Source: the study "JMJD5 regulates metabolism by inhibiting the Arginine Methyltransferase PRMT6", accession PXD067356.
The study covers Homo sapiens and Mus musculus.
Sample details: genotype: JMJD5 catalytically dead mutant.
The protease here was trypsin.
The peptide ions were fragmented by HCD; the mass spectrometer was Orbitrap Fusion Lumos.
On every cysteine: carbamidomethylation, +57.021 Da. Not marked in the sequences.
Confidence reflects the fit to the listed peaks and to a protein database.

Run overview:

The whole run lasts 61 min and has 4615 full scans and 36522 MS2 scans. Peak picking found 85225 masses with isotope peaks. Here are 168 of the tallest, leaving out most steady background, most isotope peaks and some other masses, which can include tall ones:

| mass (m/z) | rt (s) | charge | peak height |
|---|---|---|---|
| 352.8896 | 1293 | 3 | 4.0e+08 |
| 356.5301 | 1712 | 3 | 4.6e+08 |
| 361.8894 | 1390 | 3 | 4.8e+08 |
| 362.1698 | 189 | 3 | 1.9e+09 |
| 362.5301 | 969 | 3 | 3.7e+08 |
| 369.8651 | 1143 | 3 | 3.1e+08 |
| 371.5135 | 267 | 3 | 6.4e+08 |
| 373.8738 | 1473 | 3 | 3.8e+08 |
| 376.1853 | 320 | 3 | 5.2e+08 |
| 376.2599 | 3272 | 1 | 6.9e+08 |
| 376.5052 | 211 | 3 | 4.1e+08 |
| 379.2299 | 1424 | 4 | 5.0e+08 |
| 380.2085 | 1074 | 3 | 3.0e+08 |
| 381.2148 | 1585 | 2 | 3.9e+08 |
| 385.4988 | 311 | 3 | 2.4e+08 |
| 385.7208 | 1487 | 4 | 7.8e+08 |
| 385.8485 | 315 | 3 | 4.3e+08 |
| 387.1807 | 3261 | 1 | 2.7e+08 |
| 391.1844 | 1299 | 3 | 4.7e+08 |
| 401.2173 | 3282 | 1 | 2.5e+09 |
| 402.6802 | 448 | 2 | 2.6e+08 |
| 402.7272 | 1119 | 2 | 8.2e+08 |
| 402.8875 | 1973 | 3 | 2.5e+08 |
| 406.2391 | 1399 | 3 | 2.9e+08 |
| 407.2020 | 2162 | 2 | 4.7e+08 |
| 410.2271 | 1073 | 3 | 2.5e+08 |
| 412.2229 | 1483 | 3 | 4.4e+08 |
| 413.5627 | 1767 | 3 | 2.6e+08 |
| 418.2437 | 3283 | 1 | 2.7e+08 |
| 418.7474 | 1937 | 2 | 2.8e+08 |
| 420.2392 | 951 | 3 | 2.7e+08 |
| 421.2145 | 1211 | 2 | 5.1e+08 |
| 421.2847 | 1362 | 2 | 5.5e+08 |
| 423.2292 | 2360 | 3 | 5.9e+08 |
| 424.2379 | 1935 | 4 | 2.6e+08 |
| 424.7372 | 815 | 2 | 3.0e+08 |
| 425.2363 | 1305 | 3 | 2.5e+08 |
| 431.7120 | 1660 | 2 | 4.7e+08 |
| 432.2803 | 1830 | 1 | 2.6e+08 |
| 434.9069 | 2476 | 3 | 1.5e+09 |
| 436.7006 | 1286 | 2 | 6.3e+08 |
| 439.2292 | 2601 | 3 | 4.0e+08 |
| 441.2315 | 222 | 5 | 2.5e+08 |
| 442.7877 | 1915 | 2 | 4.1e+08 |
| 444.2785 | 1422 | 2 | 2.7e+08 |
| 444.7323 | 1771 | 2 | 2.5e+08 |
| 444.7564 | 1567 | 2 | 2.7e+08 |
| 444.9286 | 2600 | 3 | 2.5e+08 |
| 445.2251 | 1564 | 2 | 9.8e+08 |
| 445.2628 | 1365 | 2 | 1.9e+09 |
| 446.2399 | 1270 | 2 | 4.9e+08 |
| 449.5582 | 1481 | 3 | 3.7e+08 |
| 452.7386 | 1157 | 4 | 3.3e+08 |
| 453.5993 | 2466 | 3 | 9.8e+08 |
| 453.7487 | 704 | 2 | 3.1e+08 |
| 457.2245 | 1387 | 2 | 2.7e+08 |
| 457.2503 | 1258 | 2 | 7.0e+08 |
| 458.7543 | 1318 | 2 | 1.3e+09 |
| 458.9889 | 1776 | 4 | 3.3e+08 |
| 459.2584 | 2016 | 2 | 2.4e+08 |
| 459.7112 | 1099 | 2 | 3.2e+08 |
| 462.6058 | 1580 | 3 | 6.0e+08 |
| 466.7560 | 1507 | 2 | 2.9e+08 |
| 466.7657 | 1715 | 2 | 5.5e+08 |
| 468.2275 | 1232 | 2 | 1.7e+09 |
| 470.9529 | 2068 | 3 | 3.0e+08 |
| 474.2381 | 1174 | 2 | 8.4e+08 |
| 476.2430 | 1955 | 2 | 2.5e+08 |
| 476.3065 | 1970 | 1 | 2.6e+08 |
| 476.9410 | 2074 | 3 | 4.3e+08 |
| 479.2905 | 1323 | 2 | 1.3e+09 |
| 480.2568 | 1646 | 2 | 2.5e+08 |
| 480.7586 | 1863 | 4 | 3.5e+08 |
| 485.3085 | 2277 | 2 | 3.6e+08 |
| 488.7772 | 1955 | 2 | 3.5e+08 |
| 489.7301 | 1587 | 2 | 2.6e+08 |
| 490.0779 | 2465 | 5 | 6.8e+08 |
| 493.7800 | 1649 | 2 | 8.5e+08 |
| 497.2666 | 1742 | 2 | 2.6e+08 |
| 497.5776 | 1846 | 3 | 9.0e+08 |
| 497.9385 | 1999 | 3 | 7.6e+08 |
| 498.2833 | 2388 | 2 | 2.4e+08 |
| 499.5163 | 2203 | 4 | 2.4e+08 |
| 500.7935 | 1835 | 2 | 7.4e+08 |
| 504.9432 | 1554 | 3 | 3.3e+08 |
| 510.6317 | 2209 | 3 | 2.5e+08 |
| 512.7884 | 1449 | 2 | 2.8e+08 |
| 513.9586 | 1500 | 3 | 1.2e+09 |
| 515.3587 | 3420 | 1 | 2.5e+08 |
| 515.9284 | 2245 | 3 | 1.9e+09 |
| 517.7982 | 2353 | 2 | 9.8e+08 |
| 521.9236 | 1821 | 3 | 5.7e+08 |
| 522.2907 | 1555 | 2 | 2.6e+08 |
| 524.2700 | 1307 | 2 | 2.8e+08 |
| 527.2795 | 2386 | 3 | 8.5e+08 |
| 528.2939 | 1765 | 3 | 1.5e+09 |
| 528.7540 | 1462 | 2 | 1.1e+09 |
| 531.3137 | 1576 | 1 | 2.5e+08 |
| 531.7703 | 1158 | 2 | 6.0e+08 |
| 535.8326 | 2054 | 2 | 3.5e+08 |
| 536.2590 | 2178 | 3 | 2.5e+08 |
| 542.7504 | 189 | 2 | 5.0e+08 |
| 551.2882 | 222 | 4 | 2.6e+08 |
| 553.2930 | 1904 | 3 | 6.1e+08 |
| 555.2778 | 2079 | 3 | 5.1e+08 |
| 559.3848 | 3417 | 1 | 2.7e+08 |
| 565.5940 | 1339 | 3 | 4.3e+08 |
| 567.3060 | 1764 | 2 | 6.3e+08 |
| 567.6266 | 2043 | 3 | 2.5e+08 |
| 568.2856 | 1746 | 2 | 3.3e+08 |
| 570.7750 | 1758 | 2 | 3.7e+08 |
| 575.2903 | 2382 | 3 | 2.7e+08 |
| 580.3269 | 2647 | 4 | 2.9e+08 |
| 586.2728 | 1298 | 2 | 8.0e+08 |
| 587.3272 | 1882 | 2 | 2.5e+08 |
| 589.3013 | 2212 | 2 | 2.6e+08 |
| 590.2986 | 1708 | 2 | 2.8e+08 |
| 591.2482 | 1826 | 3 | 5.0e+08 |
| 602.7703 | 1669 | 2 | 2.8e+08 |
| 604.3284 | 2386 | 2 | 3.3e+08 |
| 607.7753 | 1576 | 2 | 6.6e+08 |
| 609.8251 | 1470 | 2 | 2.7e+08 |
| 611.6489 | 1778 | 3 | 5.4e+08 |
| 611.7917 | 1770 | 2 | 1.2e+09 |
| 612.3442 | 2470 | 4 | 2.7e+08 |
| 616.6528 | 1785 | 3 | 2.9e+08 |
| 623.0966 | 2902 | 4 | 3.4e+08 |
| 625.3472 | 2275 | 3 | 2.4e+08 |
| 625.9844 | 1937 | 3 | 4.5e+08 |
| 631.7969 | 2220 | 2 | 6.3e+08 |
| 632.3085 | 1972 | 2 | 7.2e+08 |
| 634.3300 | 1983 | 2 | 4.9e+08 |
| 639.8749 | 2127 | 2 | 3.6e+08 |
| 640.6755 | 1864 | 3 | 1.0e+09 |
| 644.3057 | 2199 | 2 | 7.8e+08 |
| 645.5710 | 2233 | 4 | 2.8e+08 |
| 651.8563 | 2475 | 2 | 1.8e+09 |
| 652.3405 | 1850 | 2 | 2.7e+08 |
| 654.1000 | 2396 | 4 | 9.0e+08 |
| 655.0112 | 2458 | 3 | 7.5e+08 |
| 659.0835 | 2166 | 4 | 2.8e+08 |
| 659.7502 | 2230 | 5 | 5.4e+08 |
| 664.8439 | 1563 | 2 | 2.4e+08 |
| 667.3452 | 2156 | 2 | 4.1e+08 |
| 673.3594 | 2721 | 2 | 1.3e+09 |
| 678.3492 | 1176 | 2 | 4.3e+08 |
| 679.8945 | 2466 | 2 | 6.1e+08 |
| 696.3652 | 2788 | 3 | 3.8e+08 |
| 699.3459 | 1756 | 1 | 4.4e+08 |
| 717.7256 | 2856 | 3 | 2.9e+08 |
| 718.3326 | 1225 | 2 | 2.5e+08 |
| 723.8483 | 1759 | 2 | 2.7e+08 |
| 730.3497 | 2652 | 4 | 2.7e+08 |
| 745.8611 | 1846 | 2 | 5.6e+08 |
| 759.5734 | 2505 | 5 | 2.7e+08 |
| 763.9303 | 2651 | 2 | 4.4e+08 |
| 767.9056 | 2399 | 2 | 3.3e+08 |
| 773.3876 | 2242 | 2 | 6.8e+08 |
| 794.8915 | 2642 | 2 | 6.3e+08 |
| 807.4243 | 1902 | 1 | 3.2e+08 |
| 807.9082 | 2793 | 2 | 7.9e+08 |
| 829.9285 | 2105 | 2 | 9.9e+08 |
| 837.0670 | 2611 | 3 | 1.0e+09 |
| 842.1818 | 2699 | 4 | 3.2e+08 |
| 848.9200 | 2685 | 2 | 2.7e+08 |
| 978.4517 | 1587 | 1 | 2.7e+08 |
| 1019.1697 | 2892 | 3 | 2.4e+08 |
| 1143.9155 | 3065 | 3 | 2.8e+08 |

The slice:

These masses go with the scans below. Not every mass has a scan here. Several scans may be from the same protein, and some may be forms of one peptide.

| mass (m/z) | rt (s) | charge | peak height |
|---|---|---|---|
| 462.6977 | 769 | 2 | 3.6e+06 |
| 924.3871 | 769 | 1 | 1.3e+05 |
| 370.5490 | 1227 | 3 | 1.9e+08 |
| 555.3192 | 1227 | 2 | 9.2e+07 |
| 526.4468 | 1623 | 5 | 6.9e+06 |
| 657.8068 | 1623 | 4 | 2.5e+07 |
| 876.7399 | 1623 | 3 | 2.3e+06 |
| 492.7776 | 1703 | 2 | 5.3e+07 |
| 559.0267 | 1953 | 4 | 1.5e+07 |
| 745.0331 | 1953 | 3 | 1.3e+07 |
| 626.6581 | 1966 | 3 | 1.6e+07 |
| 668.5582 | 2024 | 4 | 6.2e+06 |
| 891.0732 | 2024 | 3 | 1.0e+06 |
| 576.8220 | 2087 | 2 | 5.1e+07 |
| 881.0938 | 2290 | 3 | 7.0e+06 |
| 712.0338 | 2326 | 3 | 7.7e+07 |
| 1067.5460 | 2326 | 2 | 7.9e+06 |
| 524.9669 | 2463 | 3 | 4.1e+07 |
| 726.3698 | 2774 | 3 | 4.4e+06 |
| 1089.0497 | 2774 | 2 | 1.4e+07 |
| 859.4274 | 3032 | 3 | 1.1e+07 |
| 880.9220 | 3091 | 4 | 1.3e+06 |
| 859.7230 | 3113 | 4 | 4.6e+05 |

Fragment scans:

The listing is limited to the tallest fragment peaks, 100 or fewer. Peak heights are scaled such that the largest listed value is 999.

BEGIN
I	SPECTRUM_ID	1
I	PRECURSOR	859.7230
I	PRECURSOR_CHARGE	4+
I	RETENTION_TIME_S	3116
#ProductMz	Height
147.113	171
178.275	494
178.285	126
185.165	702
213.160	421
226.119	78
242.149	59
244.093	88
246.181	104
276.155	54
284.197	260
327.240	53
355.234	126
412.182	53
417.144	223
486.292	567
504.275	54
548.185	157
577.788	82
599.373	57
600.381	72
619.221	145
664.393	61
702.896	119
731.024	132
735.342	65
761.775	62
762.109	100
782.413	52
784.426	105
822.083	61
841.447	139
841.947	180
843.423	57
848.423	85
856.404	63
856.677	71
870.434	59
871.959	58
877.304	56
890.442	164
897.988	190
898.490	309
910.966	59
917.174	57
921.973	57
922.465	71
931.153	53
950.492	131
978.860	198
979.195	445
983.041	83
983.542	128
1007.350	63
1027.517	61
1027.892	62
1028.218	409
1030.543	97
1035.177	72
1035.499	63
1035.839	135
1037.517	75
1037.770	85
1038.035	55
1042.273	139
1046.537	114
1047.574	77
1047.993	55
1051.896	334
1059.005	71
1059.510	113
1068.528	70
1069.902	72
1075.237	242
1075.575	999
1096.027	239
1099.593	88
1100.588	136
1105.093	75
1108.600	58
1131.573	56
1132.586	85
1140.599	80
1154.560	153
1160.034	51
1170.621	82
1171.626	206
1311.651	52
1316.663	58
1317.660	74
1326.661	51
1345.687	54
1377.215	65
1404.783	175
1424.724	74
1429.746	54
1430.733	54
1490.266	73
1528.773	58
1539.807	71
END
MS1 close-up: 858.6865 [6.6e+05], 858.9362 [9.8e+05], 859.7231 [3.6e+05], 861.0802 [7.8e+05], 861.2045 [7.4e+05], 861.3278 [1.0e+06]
Top hit: LVAAFGELRSLADQGIINYPYSTREVVNIVK
Certainty: 90%
From: von Willebrand factor A domain-containing protein 8 (VWA8, A3KMH1)
Ions assigned:
185.17  a2
979.20  y26^3+ isotope
213.16  b2
898.49  y15^2+ isotope
284.20  b3
1075.24  y29^3+
978.86  y26^3+
897.99  y15^2+
841.95  y14^2+ isotope
1404.78  y12
147.11  y1
841.45  y14^2+
983.54  y17^2+ isotope
355.23  b4
702.90  y12^2+
784.43  y13^2+
246.18  y2
983.04  y17^2+
1027.89  y27^3+
242.15  VAA internal
327.24  a4

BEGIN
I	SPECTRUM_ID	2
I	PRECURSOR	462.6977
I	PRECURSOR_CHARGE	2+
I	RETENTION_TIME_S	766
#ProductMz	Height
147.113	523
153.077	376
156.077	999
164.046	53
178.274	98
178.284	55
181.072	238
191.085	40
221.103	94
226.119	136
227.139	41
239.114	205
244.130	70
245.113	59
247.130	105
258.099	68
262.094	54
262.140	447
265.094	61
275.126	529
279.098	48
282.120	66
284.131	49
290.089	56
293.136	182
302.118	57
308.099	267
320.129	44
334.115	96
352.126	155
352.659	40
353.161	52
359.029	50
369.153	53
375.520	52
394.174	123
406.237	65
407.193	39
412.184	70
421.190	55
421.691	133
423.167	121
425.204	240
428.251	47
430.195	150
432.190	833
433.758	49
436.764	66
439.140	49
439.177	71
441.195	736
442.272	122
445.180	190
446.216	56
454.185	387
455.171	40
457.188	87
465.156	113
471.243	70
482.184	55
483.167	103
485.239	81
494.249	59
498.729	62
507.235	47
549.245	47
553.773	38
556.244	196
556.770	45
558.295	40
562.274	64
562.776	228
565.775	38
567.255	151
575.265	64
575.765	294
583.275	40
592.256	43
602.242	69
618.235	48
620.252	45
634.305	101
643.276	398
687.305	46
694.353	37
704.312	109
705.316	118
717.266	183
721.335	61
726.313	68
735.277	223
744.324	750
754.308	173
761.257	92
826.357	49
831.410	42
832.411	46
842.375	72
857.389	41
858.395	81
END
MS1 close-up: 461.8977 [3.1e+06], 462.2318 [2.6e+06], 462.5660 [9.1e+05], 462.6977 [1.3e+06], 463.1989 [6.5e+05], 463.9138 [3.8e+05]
Top hit: (+43.01)-HTSMYDK
Certainty: 90%
From: General transcription factor 3C polypeptide 5 (GTF3C5, Q9Y5Q8)
Ions assigned:
744.32  y6
147.11  y1
262.14  y2
643.28  y5
454.19  prec-17^2+
153.08  a1
425.20  y3
181.07  b1
556.24  y4
244.13  y2-18
726.31  y6-18
282.12  b2
245.11  y2-17
302.12  TSM-18 internal
482.18  b4-18
369.15  b3
320.13  TSM internal
407.19  y3-18

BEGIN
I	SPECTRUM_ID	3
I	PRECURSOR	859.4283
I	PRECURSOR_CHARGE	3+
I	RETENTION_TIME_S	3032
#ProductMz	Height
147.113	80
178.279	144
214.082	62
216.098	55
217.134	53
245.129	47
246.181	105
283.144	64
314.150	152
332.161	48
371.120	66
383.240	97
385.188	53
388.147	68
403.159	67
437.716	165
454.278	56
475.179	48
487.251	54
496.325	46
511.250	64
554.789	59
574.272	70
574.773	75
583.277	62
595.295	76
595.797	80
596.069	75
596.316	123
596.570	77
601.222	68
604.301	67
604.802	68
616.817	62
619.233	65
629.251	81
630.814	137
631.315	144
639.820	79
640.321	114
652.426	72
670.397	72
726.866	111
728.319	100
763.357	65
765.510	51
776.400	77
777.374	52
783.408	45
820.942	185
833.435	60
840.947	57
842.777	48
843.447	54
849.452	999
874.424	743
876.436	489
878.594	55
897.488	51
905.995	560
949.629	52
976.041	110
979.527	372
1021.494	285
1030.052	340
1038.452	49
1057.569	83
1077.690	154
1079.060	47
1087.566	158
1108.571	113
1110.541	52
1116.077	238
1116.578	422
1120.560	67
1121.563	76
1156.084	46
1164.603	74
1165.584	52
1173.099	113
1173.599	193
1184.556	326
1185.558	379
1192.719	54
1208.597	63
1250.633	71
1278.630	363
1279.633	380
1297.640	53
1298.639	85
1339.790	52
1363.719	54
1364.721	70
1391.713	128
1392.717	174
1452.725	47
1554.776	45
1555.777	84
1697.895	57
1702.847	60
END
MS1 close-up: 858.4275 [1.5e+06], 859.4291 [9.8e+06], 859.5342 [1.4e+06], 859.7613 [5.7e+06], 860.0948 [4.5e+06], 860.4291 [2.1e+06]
Top hit: ACFLRDIPFSAIYFPCYAHVK at M+1
Certainty: 99%
From: Electrogenic aspartate/glutamate antiporter SLC25A13, mitochondrial (SLC25A13, Q9UJS0)
Ions assigned:
874.42  y7
876.44  b7
1279.63  b11 isotope
1185.56  y9 isotope
1278.63  b11
1184.56  y9
1021.49  y8
1392.72  b12 isotope
437.72  y7^2+
314.15  PFS-18 internal
631.32  b11-18^2+ isotope
630.81  b11-18^2+
1391.71  b12
640.32  b11^2+ isotope
246.18  y2
728.32  PCYAHV internal
383.24  y3
1298.64  y10 isotope
1555.78  b13 isotope
629.25  PCYAH internal
595.80  b10-18^2+ isotope
147.11  y1
639.82  b11^2+
595.30  b10-18^2+
1121.56  b9 isotope
1250.63  a11
1364.72  a12 isotope
604.80  b10^2+ isotope
604.30  b10^2+
1120.56  b9
763.36  b6
511.25  y8^2+
454.28  y4
1363.72  a12
487.25  b8^2+
1297.64  y10
777.37  y6
332.16  PFS internal
1554.78  b13

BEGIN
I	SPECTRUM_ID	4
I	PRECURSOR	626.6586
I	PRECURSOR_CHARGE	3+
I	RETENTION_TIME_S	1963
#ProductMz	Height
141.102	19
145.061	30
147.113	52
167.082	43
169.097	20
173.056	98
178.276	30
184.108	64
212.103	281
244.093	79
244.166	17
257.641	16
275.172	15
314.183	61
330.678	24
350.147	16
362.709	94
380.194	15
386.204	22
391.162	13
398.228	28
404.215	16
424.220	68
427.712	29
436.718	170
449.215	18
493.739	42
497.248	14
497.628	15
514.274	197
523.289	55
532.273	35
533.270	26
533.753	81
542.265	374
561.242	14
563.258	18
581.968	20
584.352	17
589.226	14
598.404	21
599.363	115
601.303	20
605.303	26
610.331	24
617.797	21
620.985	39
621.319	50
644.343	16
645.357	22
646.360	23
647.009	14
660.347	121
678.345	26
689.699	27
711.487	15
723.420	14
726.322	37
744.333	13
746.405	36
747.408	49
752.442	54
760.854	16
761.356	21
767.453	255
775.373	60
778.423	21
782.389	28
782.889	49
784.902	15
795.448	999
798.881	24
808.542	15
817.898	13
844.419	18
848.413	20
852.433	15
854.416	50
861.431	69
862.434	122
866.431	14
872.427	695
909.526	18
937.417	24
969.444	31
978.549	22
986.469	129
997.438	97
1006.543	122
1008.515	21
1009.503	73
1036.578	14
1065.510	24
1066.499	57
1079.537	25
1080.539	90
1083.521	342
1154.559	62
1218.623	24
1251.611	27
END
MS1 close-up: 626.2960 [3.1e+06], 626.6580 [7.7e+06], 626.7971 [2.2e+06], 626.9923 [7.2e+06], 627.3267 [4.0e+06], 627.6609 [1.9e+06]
Top hit: (+43.01)-SRINLPAPNPDHVGGYK
Certainty: 85%
Alternatives: anything else (15%)
From: Electrogenic aspartate/glutamate antiporter SLC25A13, mitochondrial (SLC25A13, Q9UJS0)
Ions assigned:
795.45  b7
872.43  y8
542.27  y10^2+
1083.52  y10
212.10  PN internal
767.45  a7
514.27  b4
436.72  y8^2+
986.47  y9
1006.54  b9
660.35  y6
362.71  b6^2+
533.75  y10-17^2+
424.22  y4
184.11  PN-28 internal
1154.56  y11
314.18  b5^2+
775.37  y7
1066.50  y10-17
523.29  y5
147.11  y1
854.42  y8-18
621.32  prec-17^3+ isotope
493.74  y9^2+
620.99  prec-17^3+
969.44  y9-17
427.71  y8-18^2+
398.23  b7^2+
1251.61  y12
678.35  b12^2+
330.68  y6^2+
1065.51  y10-18
1218.62  b11
610.33  b5-17
978.55  a9
778.42  b7-17
617.80  y12-17^2+
601.30  b11-17^2+
169.10  PA internal
141.10  PA-28 internal
563.26  PDHVGG internal
449.22  PDHV internal
350.15  PDH internal
257.64  b4^2+
784.90  b15^2+
380.19  PAPN internal
561.24  PNPDH internal
497.25  b4-17
866.43  b16^2+

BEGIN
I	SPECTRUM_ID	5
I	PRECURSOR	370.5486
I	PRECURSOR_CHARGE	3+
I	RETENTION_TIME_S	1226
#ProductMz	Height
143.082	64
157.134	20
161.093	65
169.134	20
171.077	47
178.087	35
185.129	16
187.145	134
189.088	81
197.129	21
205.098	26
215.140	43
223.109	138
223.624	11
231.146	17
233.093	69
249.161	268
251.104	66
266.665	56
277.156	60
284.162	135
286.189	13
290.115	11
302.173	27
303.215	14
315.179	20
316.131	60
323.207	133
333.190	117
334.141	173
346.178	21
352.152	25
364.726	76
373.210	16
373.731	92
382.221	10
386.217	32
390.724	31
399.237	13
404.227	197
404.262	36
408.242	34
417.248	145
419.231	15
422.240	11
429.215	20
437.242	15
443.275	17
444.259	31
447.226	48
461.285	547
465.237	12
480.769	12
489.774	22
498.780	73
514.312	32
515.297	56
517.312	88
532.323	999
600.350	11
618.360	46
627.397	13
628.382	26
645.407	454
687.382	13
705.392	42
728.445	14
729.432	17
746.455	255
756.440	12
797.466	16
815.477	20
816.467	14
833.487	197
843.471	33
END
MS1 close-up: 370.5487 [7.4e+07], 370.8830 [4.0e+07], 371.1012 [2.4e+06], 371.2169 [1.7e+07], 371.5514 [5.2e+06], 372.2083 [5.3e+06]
Top hit: IYSTLAGTRK
Certainty: 99%
From: Electrogenic aspartate/glutamate antiporter SLC25A13, mitochondrial (SLC25A13, Q9UJS0) (or a close relative)
Ions assigned:
532.32  y5
461.29  y4
645.41  y6
249.16  a2
746.46  y7
833.49  y8
334.14  YST-18 internal
417.25  y8^2+
223.11  YS-28 internal
284.16  STL-18 internal
187.15  TL-28 internal
323.21  y6^2+
373.73  y7^2+
189.09  ST internal
364.73  y7-18^2+
498.78  y9^2+
233.09  YS-18 internal
251.10  YS internal
161.09  ST-28 internal
277.16  b2
266.67  y5^2+
515.30  y5-17
447.23  b4-18
171.08  ST-18 internal
215.14  TL internal
404.26  y3
408.24  y8-18^2+
514.31  y5-18
386.22  AGTR internal
444.26  y4-17
302.17  STL internal
628.38  y6-17
352.15  YST internal
489.77  y9-18^2+
197.13  TL-18 internal
346.18  b3-18
157.13  LA-28 internal
815.48  y8-18
315.18  GTR internal
443.28  y4-18
231.15  y4^2+
729.43  y7-17
373.21  STLA internal
185.13  LA internal
437.24  a4
816.47  y8-17
303.22  y2
728.45  y7-18
286.19  y2-17
627.40  y6-18
465.24  b4

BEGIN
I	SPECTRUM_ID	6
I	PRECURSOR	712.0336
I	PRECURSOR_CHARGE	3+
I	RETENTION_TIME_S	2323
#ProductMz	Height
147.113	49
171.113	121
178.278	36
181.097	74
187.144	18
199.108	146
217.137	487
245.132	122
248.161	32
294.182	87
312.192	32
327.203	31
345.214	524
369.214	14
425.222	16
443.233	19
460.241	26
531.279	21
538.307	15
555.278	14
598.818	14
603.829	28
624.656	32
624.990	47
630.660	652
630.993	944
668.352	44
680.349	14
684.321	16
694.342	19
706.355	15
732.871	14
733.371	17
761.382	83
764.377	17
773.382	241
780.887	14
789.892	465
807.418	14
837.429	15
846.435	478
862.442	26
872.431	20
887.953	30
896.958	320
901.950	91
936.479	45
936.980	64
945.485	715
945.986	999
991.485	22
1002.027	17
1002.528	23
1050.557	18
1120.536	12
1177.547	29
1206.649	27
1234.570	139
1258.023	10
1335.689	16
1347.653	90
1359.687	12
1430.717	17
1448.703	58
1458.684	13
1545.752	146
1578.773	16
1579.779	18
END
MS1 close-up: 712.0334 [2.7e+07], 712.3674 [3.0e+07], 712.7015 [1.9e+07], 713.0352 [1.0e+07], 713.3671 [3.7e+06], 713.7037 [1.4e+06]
Top hit: MLPTLGGEEGVSRIYADPTK
Certainty: 99%
From: General transcription factor 3C polypeptide 5 (GTF3C5, Q9Y5Q8)
Ions assigned:
945.99  y18^2+ isotope
630.99  y18^3+ isotope
945.49  y18^2+
630.66  y18^3+
345.21  y3
217.14  a2
846.44  y16^2+
789.89  y15^2+
896.96  y17^2+
199.11  PT internal
245.13  b2
171.11  LG internal
294.18  LPT-18 internal
761.38  y14^2+
181.10  PT-18 internal
936.98  y18-17^2+
147.11  y1
936.48  y18-18^2+
668.35  y12^2+
248.16  y2
312.19  LPT internal
327.20  y3-18
887.95  y17-18^2+
603.83  y11^2+
1206.65  y11
460.24  y4
1002.53  y19^2+ isotope
531.28  y5
443.23  b4
694.34  y6
1050.56  y9
1579.78  y15 isotope
733.37  y13^2+ isotope
1002.03  y19^2+
425.22  b4-18
1578.77  y15
1335.69  y12
538.31  b5-18
706.36  prec-17^3+
837.43  y16-18^2+
369.21  PTLG internal
807.42  y7
555.28  PTLGGE internal
732.87  y13^2+
780.89  y15-18^2+

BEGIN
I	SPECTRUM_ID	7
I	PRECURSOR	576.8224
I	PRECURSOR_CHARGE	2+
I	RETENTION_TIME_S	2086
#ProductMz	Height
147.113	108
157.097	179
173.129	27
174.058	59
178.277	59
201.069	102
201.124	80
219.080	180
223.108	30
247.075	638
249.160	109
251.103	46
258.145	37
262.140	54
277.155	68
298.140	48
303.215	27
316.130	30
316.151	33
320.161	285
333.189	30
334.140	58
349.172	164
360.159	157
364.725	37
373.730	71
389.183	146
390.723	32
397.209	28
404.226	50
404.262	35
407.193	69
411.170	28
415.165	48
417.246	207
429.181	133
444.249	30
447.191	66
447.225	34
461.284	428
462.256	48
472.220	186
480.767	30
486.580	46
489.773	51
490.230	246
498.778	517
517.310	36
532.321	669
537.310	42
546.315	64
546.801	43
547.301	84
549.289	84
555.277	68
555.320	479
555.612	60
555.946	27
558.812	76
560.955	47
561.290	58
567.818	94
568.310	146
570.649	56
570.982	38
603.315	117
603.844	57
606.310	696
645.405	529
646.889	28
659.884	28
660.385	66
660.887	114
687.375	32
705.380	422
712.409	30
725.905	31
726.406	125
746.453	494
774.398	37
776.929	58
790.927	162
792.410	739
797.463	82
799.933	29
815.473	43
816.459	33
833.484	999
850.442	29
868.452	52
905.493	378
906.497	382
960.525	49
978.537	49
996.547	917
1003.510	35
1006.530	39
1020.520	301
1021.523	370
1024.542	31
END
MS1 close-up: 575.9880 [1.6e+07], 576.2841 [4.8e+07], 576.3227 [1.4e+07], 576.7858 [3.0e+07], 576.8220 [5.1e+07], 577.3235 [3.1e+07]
Compared with scan 5, the neutral mass is about 43.01 Da heavier. Shared peaks include that scan's y4, y5, y6, y7, y7^2+, y8, y8^2+ and y9^2+. Moved by the same mass: scan 5's b2 to 320.16.
Top hit: (+43.01)-IYSTLAGTRK
Certainty: 80%
Alternatives: anything else (20%)
From: Electrogenic aspartate/glutamate antiporter SLC25A13, mitochondrial (SLC25A13, Q9UJS0) (or a close relative), if the peptide is right
Ions assigned:
833.48  y8
996.55  y9
532.32  y5
645.41  y6
498.78  y9^2+
746.45  y7
461.28  y4
320.16  b2
490.23  b4-18
417.25  y8^2+
157.10  b1
389.18  b3-18
568.31  prec-17^2+
603.32  b5-18
147.11  y1
567.82  prec-18^2+
373.73  y7^2+
407.19  b3
489.77  y9-18^2+
978.54  y9-18
251.10  YS internal
815.47  y8-18
1006.53  b9
364.73  y7-18^2+
404.26  y3
816.46  y8-17
223.11  YS-28 internal
303.22  y2

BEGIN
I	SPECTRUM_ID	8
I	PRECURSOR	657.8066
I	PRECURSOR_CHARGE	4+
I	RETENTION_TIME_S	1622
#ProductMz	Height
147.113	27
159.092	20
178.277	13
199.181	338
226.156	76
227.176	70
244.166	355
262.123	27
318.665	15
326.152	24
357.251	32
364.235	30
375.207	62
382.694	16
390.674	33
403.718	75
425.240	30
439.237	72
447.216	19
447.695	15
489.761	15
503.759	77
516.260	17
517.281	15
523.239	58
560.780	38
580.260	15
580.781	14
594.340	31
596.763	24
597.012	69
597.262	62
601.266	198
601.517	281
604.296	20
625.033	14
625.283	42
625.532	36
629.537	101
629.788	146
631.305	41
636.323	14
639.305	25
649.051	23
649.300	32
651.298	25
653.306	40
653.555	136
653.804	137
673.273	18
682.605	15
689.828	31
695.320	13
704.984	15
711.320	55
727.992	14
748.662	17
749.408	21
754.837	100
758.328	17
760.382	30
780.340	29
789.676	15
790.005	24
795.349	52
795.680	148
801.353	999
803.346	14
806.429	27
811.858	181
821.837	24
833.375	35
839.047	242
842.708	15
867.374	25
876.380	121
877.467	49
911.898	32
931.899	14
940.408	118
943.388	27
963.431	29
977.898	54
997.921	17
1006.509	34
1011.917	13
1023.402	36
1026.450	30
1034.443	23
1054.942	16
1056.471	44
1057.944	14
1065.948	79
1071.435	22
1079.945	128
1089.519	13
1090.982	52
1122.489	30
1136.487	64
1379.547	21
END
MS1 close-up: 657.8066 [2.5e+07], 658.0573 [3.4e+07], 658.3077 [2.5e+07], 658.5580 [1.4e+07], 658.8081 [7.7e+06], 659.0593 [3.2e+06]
Top hit: IIHRNDGAENSCTERDGWCLPK
Certainty: 99%
From: General transcription factor 3C polypeptide 5 (GTF3C5, Q9Y5Q8)
Ions assigned:
801.35  y20^3+
244.17  y2
199.18  a2
601.52  y20^4+ isotope
839.05  y21^3+
601.27  y20^4+
811.86  y13^2+
629.79  y21^4+ isotope
653.80  prec-17^4+ isotope
653.56  prec-17^4+
876.38  y14^2+
940.41  y16^2+
629.54  y21^4+
754.84  y12^2+
503.76  b9^2+
226.16  y2-18
403.72  b7^2+
439.24  b8^2+
227.18  b2
1136.49  b19^2+
375.21  b6^2+
523.24  HRND internal
711.32  y11^2+
877.47  b8
1056.47  b18^2+
631.31  y10^2+
653.31  prec-18^4+
560.78  b10^2+
1006.51  b9
357.25  y3
911.90  y15^2+
364.24  b3
760.38  y6
963.43  b17^2+
806.43  b7
147.11  y1
867.37  y14-18^2+
749.41  b6
604.30  b11^2+
159.09  W immonium
997.92  y17^2+
516.26  y8^2+
1054.94  y18^2+
517.28  y4
803.35  y13-17^2+
580.78  y9^2+
931.90  y16-17^2+

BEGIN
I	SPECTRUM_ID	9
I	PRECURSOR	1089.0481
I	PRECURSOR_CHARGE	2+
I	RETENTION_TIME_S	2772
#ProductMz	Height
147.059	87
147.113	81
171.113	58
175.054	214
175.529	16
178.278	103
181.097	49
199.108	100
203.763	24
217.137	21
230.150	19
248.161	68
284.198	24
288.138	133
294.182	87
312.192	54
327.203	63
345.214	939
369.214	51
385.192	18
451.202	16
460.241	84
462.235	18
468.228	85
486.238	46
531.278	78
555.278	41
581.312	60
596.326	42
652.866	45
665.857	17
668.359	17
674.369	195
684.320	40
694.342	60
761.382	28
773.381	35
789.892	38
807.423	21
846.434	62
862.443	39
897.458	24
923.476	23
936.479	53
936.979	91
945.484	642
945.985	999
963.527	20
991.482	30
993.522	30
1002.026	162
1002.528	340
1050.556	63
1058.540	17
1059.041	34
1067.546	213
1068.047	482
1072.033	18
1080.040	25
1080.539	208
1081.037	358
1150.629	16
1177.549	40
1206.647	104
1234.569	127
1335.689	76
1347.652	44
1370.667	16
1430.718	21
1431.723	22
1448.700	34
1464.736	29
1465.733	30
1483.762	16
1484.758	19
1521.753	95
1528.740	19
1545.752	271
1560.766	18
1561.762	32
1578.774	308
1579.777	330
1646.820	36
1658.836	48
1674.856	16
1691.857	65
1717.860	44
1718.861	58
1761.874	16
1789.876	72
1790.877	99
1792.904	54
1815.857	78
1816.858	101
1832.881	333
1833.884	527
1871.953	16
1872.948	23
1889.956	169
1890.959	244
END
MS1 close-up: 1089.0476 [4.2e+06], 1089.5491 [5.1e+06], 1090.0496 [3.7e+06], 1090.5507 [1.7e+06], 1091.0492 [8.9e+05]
Relative to scan 6, this peptide measures about 43.00 Da heavier. Shared peaks include that scan's y11, y12, y14^2+, y15, y15^2+, y16^2+, y18^2+ and y19^2+. Shifted by that mass: that scan's b2 to 288.14, b4 to 486.24.
Top hit: (+43.01)-MLPTLGGEEGVSRIYADPTK
Certainty: 90%
From: General transcription factor 3C polypeptide 5 (GTF3C5, Q9Y5Q8)
Ions assigned:
945.99  y18^2+ isotope
345.21  y3
945.48  y18^2+
1833.88  b17 isotope
1081.04  prec-17^2+ isotope
1002.53  y19^2+ isotope
1832.88  b17
1579.78  y15 isotope
1578.77  y15
1890.96  y18 isotope
175.05  b1
1080.54  prec-17^2+
1889.96  y18
1002.03  y19^2+
288.14  b2
1206.65  y11
1816.86  b17-17 isotope
199.11  PT internal
1521.75  y14
936.98  y18-17^2+
294.18  LPT-18 internal
147.06  a1
468.23  b4-18
460.24  y4
147.11  y1
531.28  y5
1815.86  b17-17
1335.69  y12
248.16  y2
1691.86  y16
1050.56  y9
327.20  y3-18
846.43  y16^2+
694.34  y6
581.31  b5-18
171.11  LG internal
1718.86  b16 isotope
1792.90  y17
312.19  LPT internal
936.48  y18-18^2+
369.21  PTLG internal
181.10  PT-18 internal
486.24  b4
1717.86  b16
555.28  PTLGGE internal
789.89  y15^2+
1646.82  b15
1561.76  y15-17
1465.73  y13 isotope
993.52  y19-17^2+
1464.74  y13
761.38  y14^2+
1080.04  prec-18^2+
1872.95  y18-17
807.42  y7
963.53  y8
1484.76  b14 isotope
230.15  y2-18
1560.77  y15-18
385.19  b3
1483.76  b14
1871.95  y18-18
1370.67  b13

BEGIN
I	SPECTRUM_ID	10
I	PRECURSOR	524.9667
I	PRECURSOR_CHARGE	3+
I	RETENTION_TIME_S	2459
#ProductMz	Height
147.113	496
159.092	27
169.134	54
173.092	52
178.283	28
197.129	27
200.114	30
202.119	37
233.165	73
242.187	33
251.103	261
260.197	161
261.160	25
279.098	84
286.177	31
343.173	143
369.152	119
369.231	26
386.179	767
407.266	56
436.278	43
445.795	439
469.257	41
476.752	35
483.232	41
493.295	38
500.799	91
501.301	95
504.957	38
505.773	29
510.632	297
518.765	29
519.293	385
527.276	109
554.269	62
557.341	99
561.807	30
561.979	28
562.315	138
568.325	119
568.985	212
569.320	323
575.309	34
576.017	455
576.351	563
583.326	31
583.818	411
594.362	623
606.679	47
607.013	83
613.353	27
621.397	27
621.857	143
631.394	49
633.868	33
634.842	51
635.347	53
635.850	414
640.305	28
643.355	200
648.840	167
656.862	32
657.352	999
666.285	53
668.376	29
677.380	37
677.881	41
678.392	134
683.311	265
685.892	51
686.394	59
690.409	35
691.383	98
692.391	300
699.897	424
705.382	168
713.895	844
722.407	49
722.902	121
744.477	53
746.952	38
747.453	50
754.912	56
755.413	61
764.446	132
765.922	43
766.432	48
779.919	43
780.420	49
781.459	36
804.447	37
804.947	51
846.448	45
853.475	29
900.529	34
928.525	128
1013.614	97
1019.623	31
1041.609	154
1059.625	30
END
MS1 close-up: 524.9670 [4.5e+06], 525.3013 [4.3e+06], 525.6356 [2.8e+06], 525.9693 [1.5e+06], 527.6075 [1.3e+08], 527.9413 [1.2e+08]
Top hit: (+43.01)-RADPAELRTIFLK
Certainty: 80%
Alternatives: anything else (20%)
From: Electrogenic aspartate/glutamate antiporter SLC25A13, mitochondrial (SLC25A13, Q9UJS0), if the peptide is right
Ions assigned:
657.35  b11^2+
713.90  b12^2+
386.18  b3
594.36  y10^2+
147.11  y1
445.80  y7^2+
583.82  b10^2+
519.29  prec-17^3+
683.31  b6
705.38  b12-17^2+
648.84  b11-17^2+
260.20  y2
678.39  y12-18^2+
369.15  b3-17
527.28  b9^2+
233.17  IF-28 internal
554.27  b5
407.27  y3
666.29  b6-17
483.23  b4
476.75  b8^2+
575.31  b10-17^2+
242.19  y2-18
1019.62  y8
200.11  b1
668.38  PAELRT internal
518.77  b9-17^2+
621.40  y5
261.16  IF internal

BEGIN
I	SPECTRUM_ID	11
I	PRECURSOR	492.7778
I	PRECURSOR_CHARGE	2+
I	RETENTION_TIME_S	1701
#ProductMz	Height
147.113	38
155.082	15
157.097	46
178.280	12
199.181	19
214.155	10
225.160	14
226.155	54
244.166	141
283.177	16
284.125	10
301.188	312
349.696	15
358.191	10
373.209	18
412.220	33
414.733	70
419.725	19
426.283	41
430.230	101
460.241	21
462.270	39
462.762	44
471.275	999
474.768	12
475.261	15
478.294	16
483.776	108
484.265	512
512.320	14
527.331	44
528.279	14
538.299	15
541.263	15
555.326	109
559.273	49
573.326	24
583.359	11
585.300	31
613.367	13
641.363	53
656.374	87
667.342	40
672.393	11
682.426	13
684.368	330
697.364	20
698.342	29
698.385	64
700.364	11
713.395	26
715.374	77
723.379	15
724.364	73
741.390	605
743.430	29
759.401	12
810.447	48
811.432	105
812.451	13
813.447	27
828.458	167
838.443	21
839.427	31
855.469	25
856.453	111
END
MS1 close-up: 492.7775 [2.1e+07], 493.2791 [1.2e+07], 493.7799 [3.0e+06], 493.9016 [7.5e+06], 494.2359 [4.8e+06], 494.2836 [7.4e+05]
Top hit: (+43.01)-ILREEGPK
Certainty: 90%
From: Electrogenic aspartate/glutamate antiporter SLC25A13, mitochondrial (SLC25A13, Q9UJS0)
Ions assigned:
741.39  b6
484.27  prec-17^2+
684.37  b5
301.19  y3
828.46  y7
244.17  y2
555.33  b4
483.78  prec-18^2+
811.43  y7-17
430.23  y4
656.37  a5
715.37  y6
724.36  b6-17
414.73  y7^2+
226.16  y2-18
559.27  y5
810.45  y7-18
157.10  b1
527.33  a4
426.28  b3
667.34  b5-17
147.11  y1
412.22  y4-18
698.34  y6-17
713.40  a6
838.44  b7
697.36  y6-18
419.73  b7^2+
283.18  y3-18
538.30  b4-17
723.38  b6-18
541.26  y5-18
155.08  GP internal
528.28  LREE internal
358.19  y6^2+
284.13  EGP internal

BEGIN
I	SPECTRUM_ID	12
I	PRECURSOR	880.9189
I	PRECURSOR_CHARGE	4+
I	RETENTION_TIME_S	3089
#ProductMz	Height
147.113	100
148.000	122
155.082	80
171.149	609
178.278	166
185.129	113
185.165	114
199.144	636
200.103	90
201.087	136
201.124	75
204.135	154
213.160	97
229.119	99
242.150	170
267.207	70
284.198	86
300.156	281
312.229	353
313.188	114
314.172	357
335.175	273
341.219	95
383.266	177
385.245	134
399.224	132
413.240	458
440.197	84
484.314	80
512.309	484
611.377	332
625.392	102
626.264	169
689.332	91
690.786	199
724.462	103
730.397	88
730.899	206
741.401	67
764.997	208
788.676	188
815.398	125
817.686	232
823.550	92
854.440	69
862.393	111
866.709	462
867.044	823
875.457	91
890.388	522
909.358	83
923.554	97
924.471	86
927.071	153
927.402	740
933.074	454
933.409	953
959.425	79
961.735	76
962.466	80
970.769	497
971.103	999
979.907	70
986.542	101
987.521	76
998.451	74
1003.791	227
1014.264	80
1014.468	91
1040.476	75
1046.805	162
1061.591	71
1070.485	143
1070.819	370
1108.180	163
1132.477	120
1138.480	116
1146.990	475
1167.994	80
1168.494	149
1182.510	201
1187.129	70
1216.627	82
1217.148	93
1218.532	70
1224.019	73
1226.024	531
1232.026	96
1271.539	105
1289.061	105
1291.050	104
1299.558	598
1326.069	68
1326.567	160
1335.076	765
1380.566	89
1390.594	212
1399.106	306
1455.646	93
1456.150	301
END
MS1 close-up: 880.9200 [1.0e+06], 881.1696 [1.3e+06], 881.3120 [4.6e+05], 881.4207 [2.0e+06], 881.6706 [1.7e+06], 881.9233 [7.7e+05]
Top hit: VVLAEVIQAFSAPENAVRMDEARDNACNDMGK
Certainty: 99%
From: Protein C10 (C12orf57, Q99622) (or a close relative)
Ions assigned:
971.10  y26^3+ isotope
933.41  y25^3+ isotope
867.04  y23^3+ isotope
1335.08  y24^2+
199.14  b2
171.15  a2
1299.56  y23^2+
1226.02  y22^2+
890.39  y24^3+
970.77  y26^3+
512.31  b5
1146.99  y20^2+
866.71  y23^3+
413.24  VLAE internal
933.07  y25^3+
1070.82  y29^3+ isotope
314.17  LAE internal
312.23  b3
611.38  b6
1399.11  y25^2+
1456.15  y26^2+ isotope
300.16  AEV internal
335.18  y3
817.69  y22^3+
1003.79  y27^3+
1390.59  y25-17^2+
765.00  y20^3+
1182.51  y21^2+
690.79  y12^2+
788.68  y21^3+
383.27  b4
242.15  IQ internal
626.26  y11^2+
1108.18  y30^3+
1046.81  y28^3+
1326.57  y24-17^2+
204.14  y2
1070.49  y29^3+
201.09  AE internal
1138.48  y20-17^2+
185.17  VL-28 internal
313.19  IQA internal
185.13  LA internal
1291.05  y23-17^2+
724.46  b7
147.11  y1
229.12  EV internal
213.16  VL internal
923.55  b9
341.22  VIQ internal
1455.65  y26^2+
200.10  QA internal
1380.57  y12
284.20  VLA internal
909.36  y8
484.31  a5
201.12  EV-28 internal
1326.07  y24-18^2+

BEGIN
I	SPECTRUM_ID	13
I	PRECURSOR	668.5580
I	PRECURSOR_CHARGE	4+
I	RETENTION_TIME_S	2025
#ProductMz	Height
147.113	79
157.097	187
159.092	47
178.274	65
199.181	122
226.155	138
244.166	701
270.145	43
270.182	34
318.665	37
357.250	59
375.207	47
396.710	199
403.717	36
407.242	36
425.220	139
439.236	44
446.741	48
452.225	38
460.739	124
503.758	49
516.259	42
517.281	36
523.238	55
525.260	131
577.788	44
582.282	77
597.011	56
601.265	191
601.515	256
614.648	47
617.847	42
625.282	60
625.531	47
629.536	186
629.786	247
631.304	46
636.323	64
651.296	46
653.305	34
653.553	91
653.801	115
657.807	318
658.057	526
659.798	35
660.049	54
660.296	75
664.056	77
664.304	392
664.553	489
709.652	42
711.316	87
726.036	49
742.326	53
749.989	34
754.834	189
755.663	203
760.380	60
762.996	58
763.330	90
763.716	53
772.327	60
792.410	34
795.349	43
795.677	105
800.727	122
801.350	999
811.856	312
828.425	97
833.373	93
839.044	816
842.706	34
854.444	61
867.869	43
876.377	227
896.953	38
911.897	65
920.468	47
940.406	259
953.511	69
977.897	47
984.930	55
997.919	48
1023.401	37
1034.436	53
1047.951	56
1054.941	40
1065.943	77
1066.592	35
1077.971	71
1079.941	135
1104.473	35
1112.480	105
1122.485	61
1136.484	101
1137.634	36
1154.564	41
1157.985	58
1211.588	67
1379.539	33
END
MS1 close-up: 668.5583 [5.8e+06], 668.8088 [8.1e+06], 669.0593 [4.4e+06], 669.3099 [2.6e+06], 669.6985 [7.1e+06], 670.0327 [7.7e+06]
Relative to scan 8, the neutral mass is about 43.01 Da heavier. Shared peaks include that scan's y15^2+, y16^2+, y17^2+, y18^2+, y20^3+, y20^4+, y21^3+ and y21^4+. Shifted by that mass, divided by the ion's charge: scan 8's b2 to 270.18, b3 to 407.24, b6 to 792.41, b6^2+ to 396.71, b7^2+ to 425.22.
Top hit: (+43.01)-IIHRNDGAENSCTERDGWCLPK
Certainty: 85%
Alternatives: anything else (15%)
From: General transcription factor 3C polypeptide 5 (GTF3C5, Q9Y5Q8)
Ions assigned:
801.35  y20^3+
839.04  y21^3+
244.17  y2
664.55  prec-17^4+ isotope
664.30  prec-17^4+
811.86  y13^2+
940.41  y16^2+
601.52  y20^4+ isotope
629.79  y21^4+ isotope
876.38  y14^2+
755.66  y19^3+
396.71  b6^2+
601.27  y20^4+
754.83  y12^2+
157.10  b1
629.54  y21^4+
425.22  b7^2+
226.16  y2-18
525.26  b9^2+
460.74  b8^2+
711.32  y11^2+
147.11  y1
664.06  prec-18^4+
582.28  b10^2+
1077.97  b18^2+
911.90  y15^2+
760.38  y6
772.33  b19^3+
357.25  y3
1157.99  b19^2+
523.24  HRND internal
984.93  b17^2+
997.92  y17^2+
920.47  b8
159.09  W immonium
631.30  y10^2+
867.87  y14-17^2+
516.26  y8^2+
1054.94  y18^2+
452.23  b8-17^2+
407.24  b3
517.28  y4
270.18  b2
792.41  b6

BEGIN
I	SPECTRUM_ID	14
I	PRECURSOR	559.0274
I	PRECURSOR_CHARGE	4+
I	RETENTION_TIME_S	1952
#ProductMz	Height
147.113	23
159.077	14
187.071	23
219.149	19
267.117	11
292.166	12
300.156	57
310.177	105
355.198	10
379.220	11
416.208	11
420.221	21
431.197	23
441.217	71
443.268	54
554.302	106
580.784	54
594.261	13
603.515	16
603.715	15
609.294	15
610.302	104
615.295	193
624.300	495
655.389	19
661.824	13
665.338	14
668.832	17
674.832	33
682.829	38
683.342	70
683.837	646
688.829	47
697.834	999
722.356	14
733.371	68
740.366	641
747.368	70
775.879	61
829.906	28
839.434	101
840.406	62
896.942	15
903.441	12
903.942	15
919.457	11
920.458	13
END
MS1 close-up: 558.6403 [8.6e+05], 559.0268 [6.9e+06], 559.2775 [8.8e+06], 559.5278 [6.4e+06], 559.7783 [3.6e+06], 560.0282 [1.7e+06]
Top hit: TRMQNQRSTGSFVGELMYK
Certainty: 99%
From: Electrogenic aspartate/glutamate antiporter SLC25A13, mitochondrial (SLC25A13, Q9UJS0)
Ions assigned:
697.83  b12^2+
740.37  y6
624.30  b11^2+
615.30  b11-18^2+
554.30  y4
310.18  y2
839.43  y7
441.22  y3
747.37  b13^2+
683.34  y5
840.41  b15^2+
775.88  b14^2+
300.16  GEL internal
580.78  b10^2+
688.83  b12-18^2+
431.20  GELM internal
147.11  y1
187.07  GE internal
420.22  y7^2+
896.94  b16^2+
722.36  y6-18
159.08  TG internal
665.34  y5-18
292.17  y2-18
416.21  RMQ internal

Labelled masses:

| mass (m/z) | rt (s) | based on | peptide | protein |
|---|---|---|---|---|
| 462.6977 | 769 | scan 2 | (+43.01)-HTSMYDK | GTF3C5 |
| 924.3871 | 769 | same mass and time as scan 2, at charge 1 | (+43.01)-HTSMYDK | GTF3C5 |
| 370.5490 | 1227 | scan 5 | IYSTLAGTRK | SLC25A13 (or a close relative) |
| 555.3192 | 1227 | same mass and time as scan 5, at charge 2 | IYSTLAGTRK | SLC25A13 (or a close relative) |
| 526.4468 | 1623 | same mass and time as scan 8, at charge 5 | IIHRNDGAENSCTERDGWCLPK | GTF3C5 |
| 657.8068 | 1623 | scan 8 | IIHRNDGAENSCTERDGWCLPK | GTF3C5 |
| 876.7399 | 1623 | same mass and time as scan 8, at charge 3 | IIHRNDGAENSCTERDGWCLPK | GTF3C5 |
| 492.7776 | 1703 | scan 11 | (+43.01)-ILREEGPK | SLC25A13 |
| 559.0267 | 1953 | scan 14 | TRMQNQRSTGSFVGELMYK | SLC25A13 |
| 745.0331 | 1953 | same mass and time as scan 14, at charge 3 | TRMQNQRSTGSFVGELMYK | SLC25A13 |
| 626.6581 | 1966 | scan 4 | (+43.01)-SRINLPAPNPDHVGGYK | SLC25A13 |
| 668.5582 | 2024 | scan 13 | (+43.01)-IIHRNDGAENSCTERDGWCLPK | GTF3C5 |
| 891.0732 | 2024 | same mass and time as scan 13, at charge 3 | (+43.01)-IIHRNDGAENSCTERDGWCLPK | GTF3C5 |
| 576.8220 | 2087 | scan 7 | (+43.01)-IYSTLAGTRK (uncertain) | SLC25A13 (or a close relative), if the peptide is right |
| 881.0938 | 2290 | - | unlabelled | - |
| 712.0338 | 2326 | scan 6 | MLPTLGGEEGVSRIYADPTK | GTF3C5 |
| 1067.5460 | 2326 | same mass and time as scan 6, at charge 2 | MLPTLGGEEGVSRIYADPTK | GTF3C5 |
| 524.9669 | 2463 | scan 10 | (+43.01)-RADPAELRTIFLK (uncertain) | SLC25A13, if the peptide is right |
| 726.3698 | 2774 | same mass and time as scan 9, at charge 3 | (+43.01)-MLPTLGGEEGVSRIYADPTK | GTF3C5 |
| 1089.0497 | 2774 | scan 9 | (+43.01)-MLPTLGGEEGVSRIYADPTK | GTF3C5 |
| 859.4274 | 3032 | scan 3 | ACFLRDIPFSAIYFPCYAHVK at M+1 | SLC25A13 |
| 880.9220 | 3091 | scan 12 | VVLAEVIQAFSAPENAVRMDEARDNACNDMGK | C12orf57 (or a close relative) |
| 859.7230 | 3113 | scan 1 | LVAAFGELRSLADQGIINYPYSTREVVNIVK | VWA8 |

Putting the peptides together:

- Scans 2, 6, 8, 9 and 13: 3 peptides of General transcription factor 3C polypeptide 5 (GTF3C5, Q9Y5Q8). These scans cover residues 39-58, 142-148 and 421-442 of its 519 residues.
- Scans 3, 4, 5, 11 and 14: 5 peptides of Electrogenic aspartate/glutamate antiporter SLC25A13, mitochondrial (SLC25A13, Q9UJS0). These scans cover residues 236-245, 354-372, 488-508, 569-576 and 625-641 of its 675 residues. 1 of the peptides could also come from a close relative. Scans 7 and 10 may belong here too.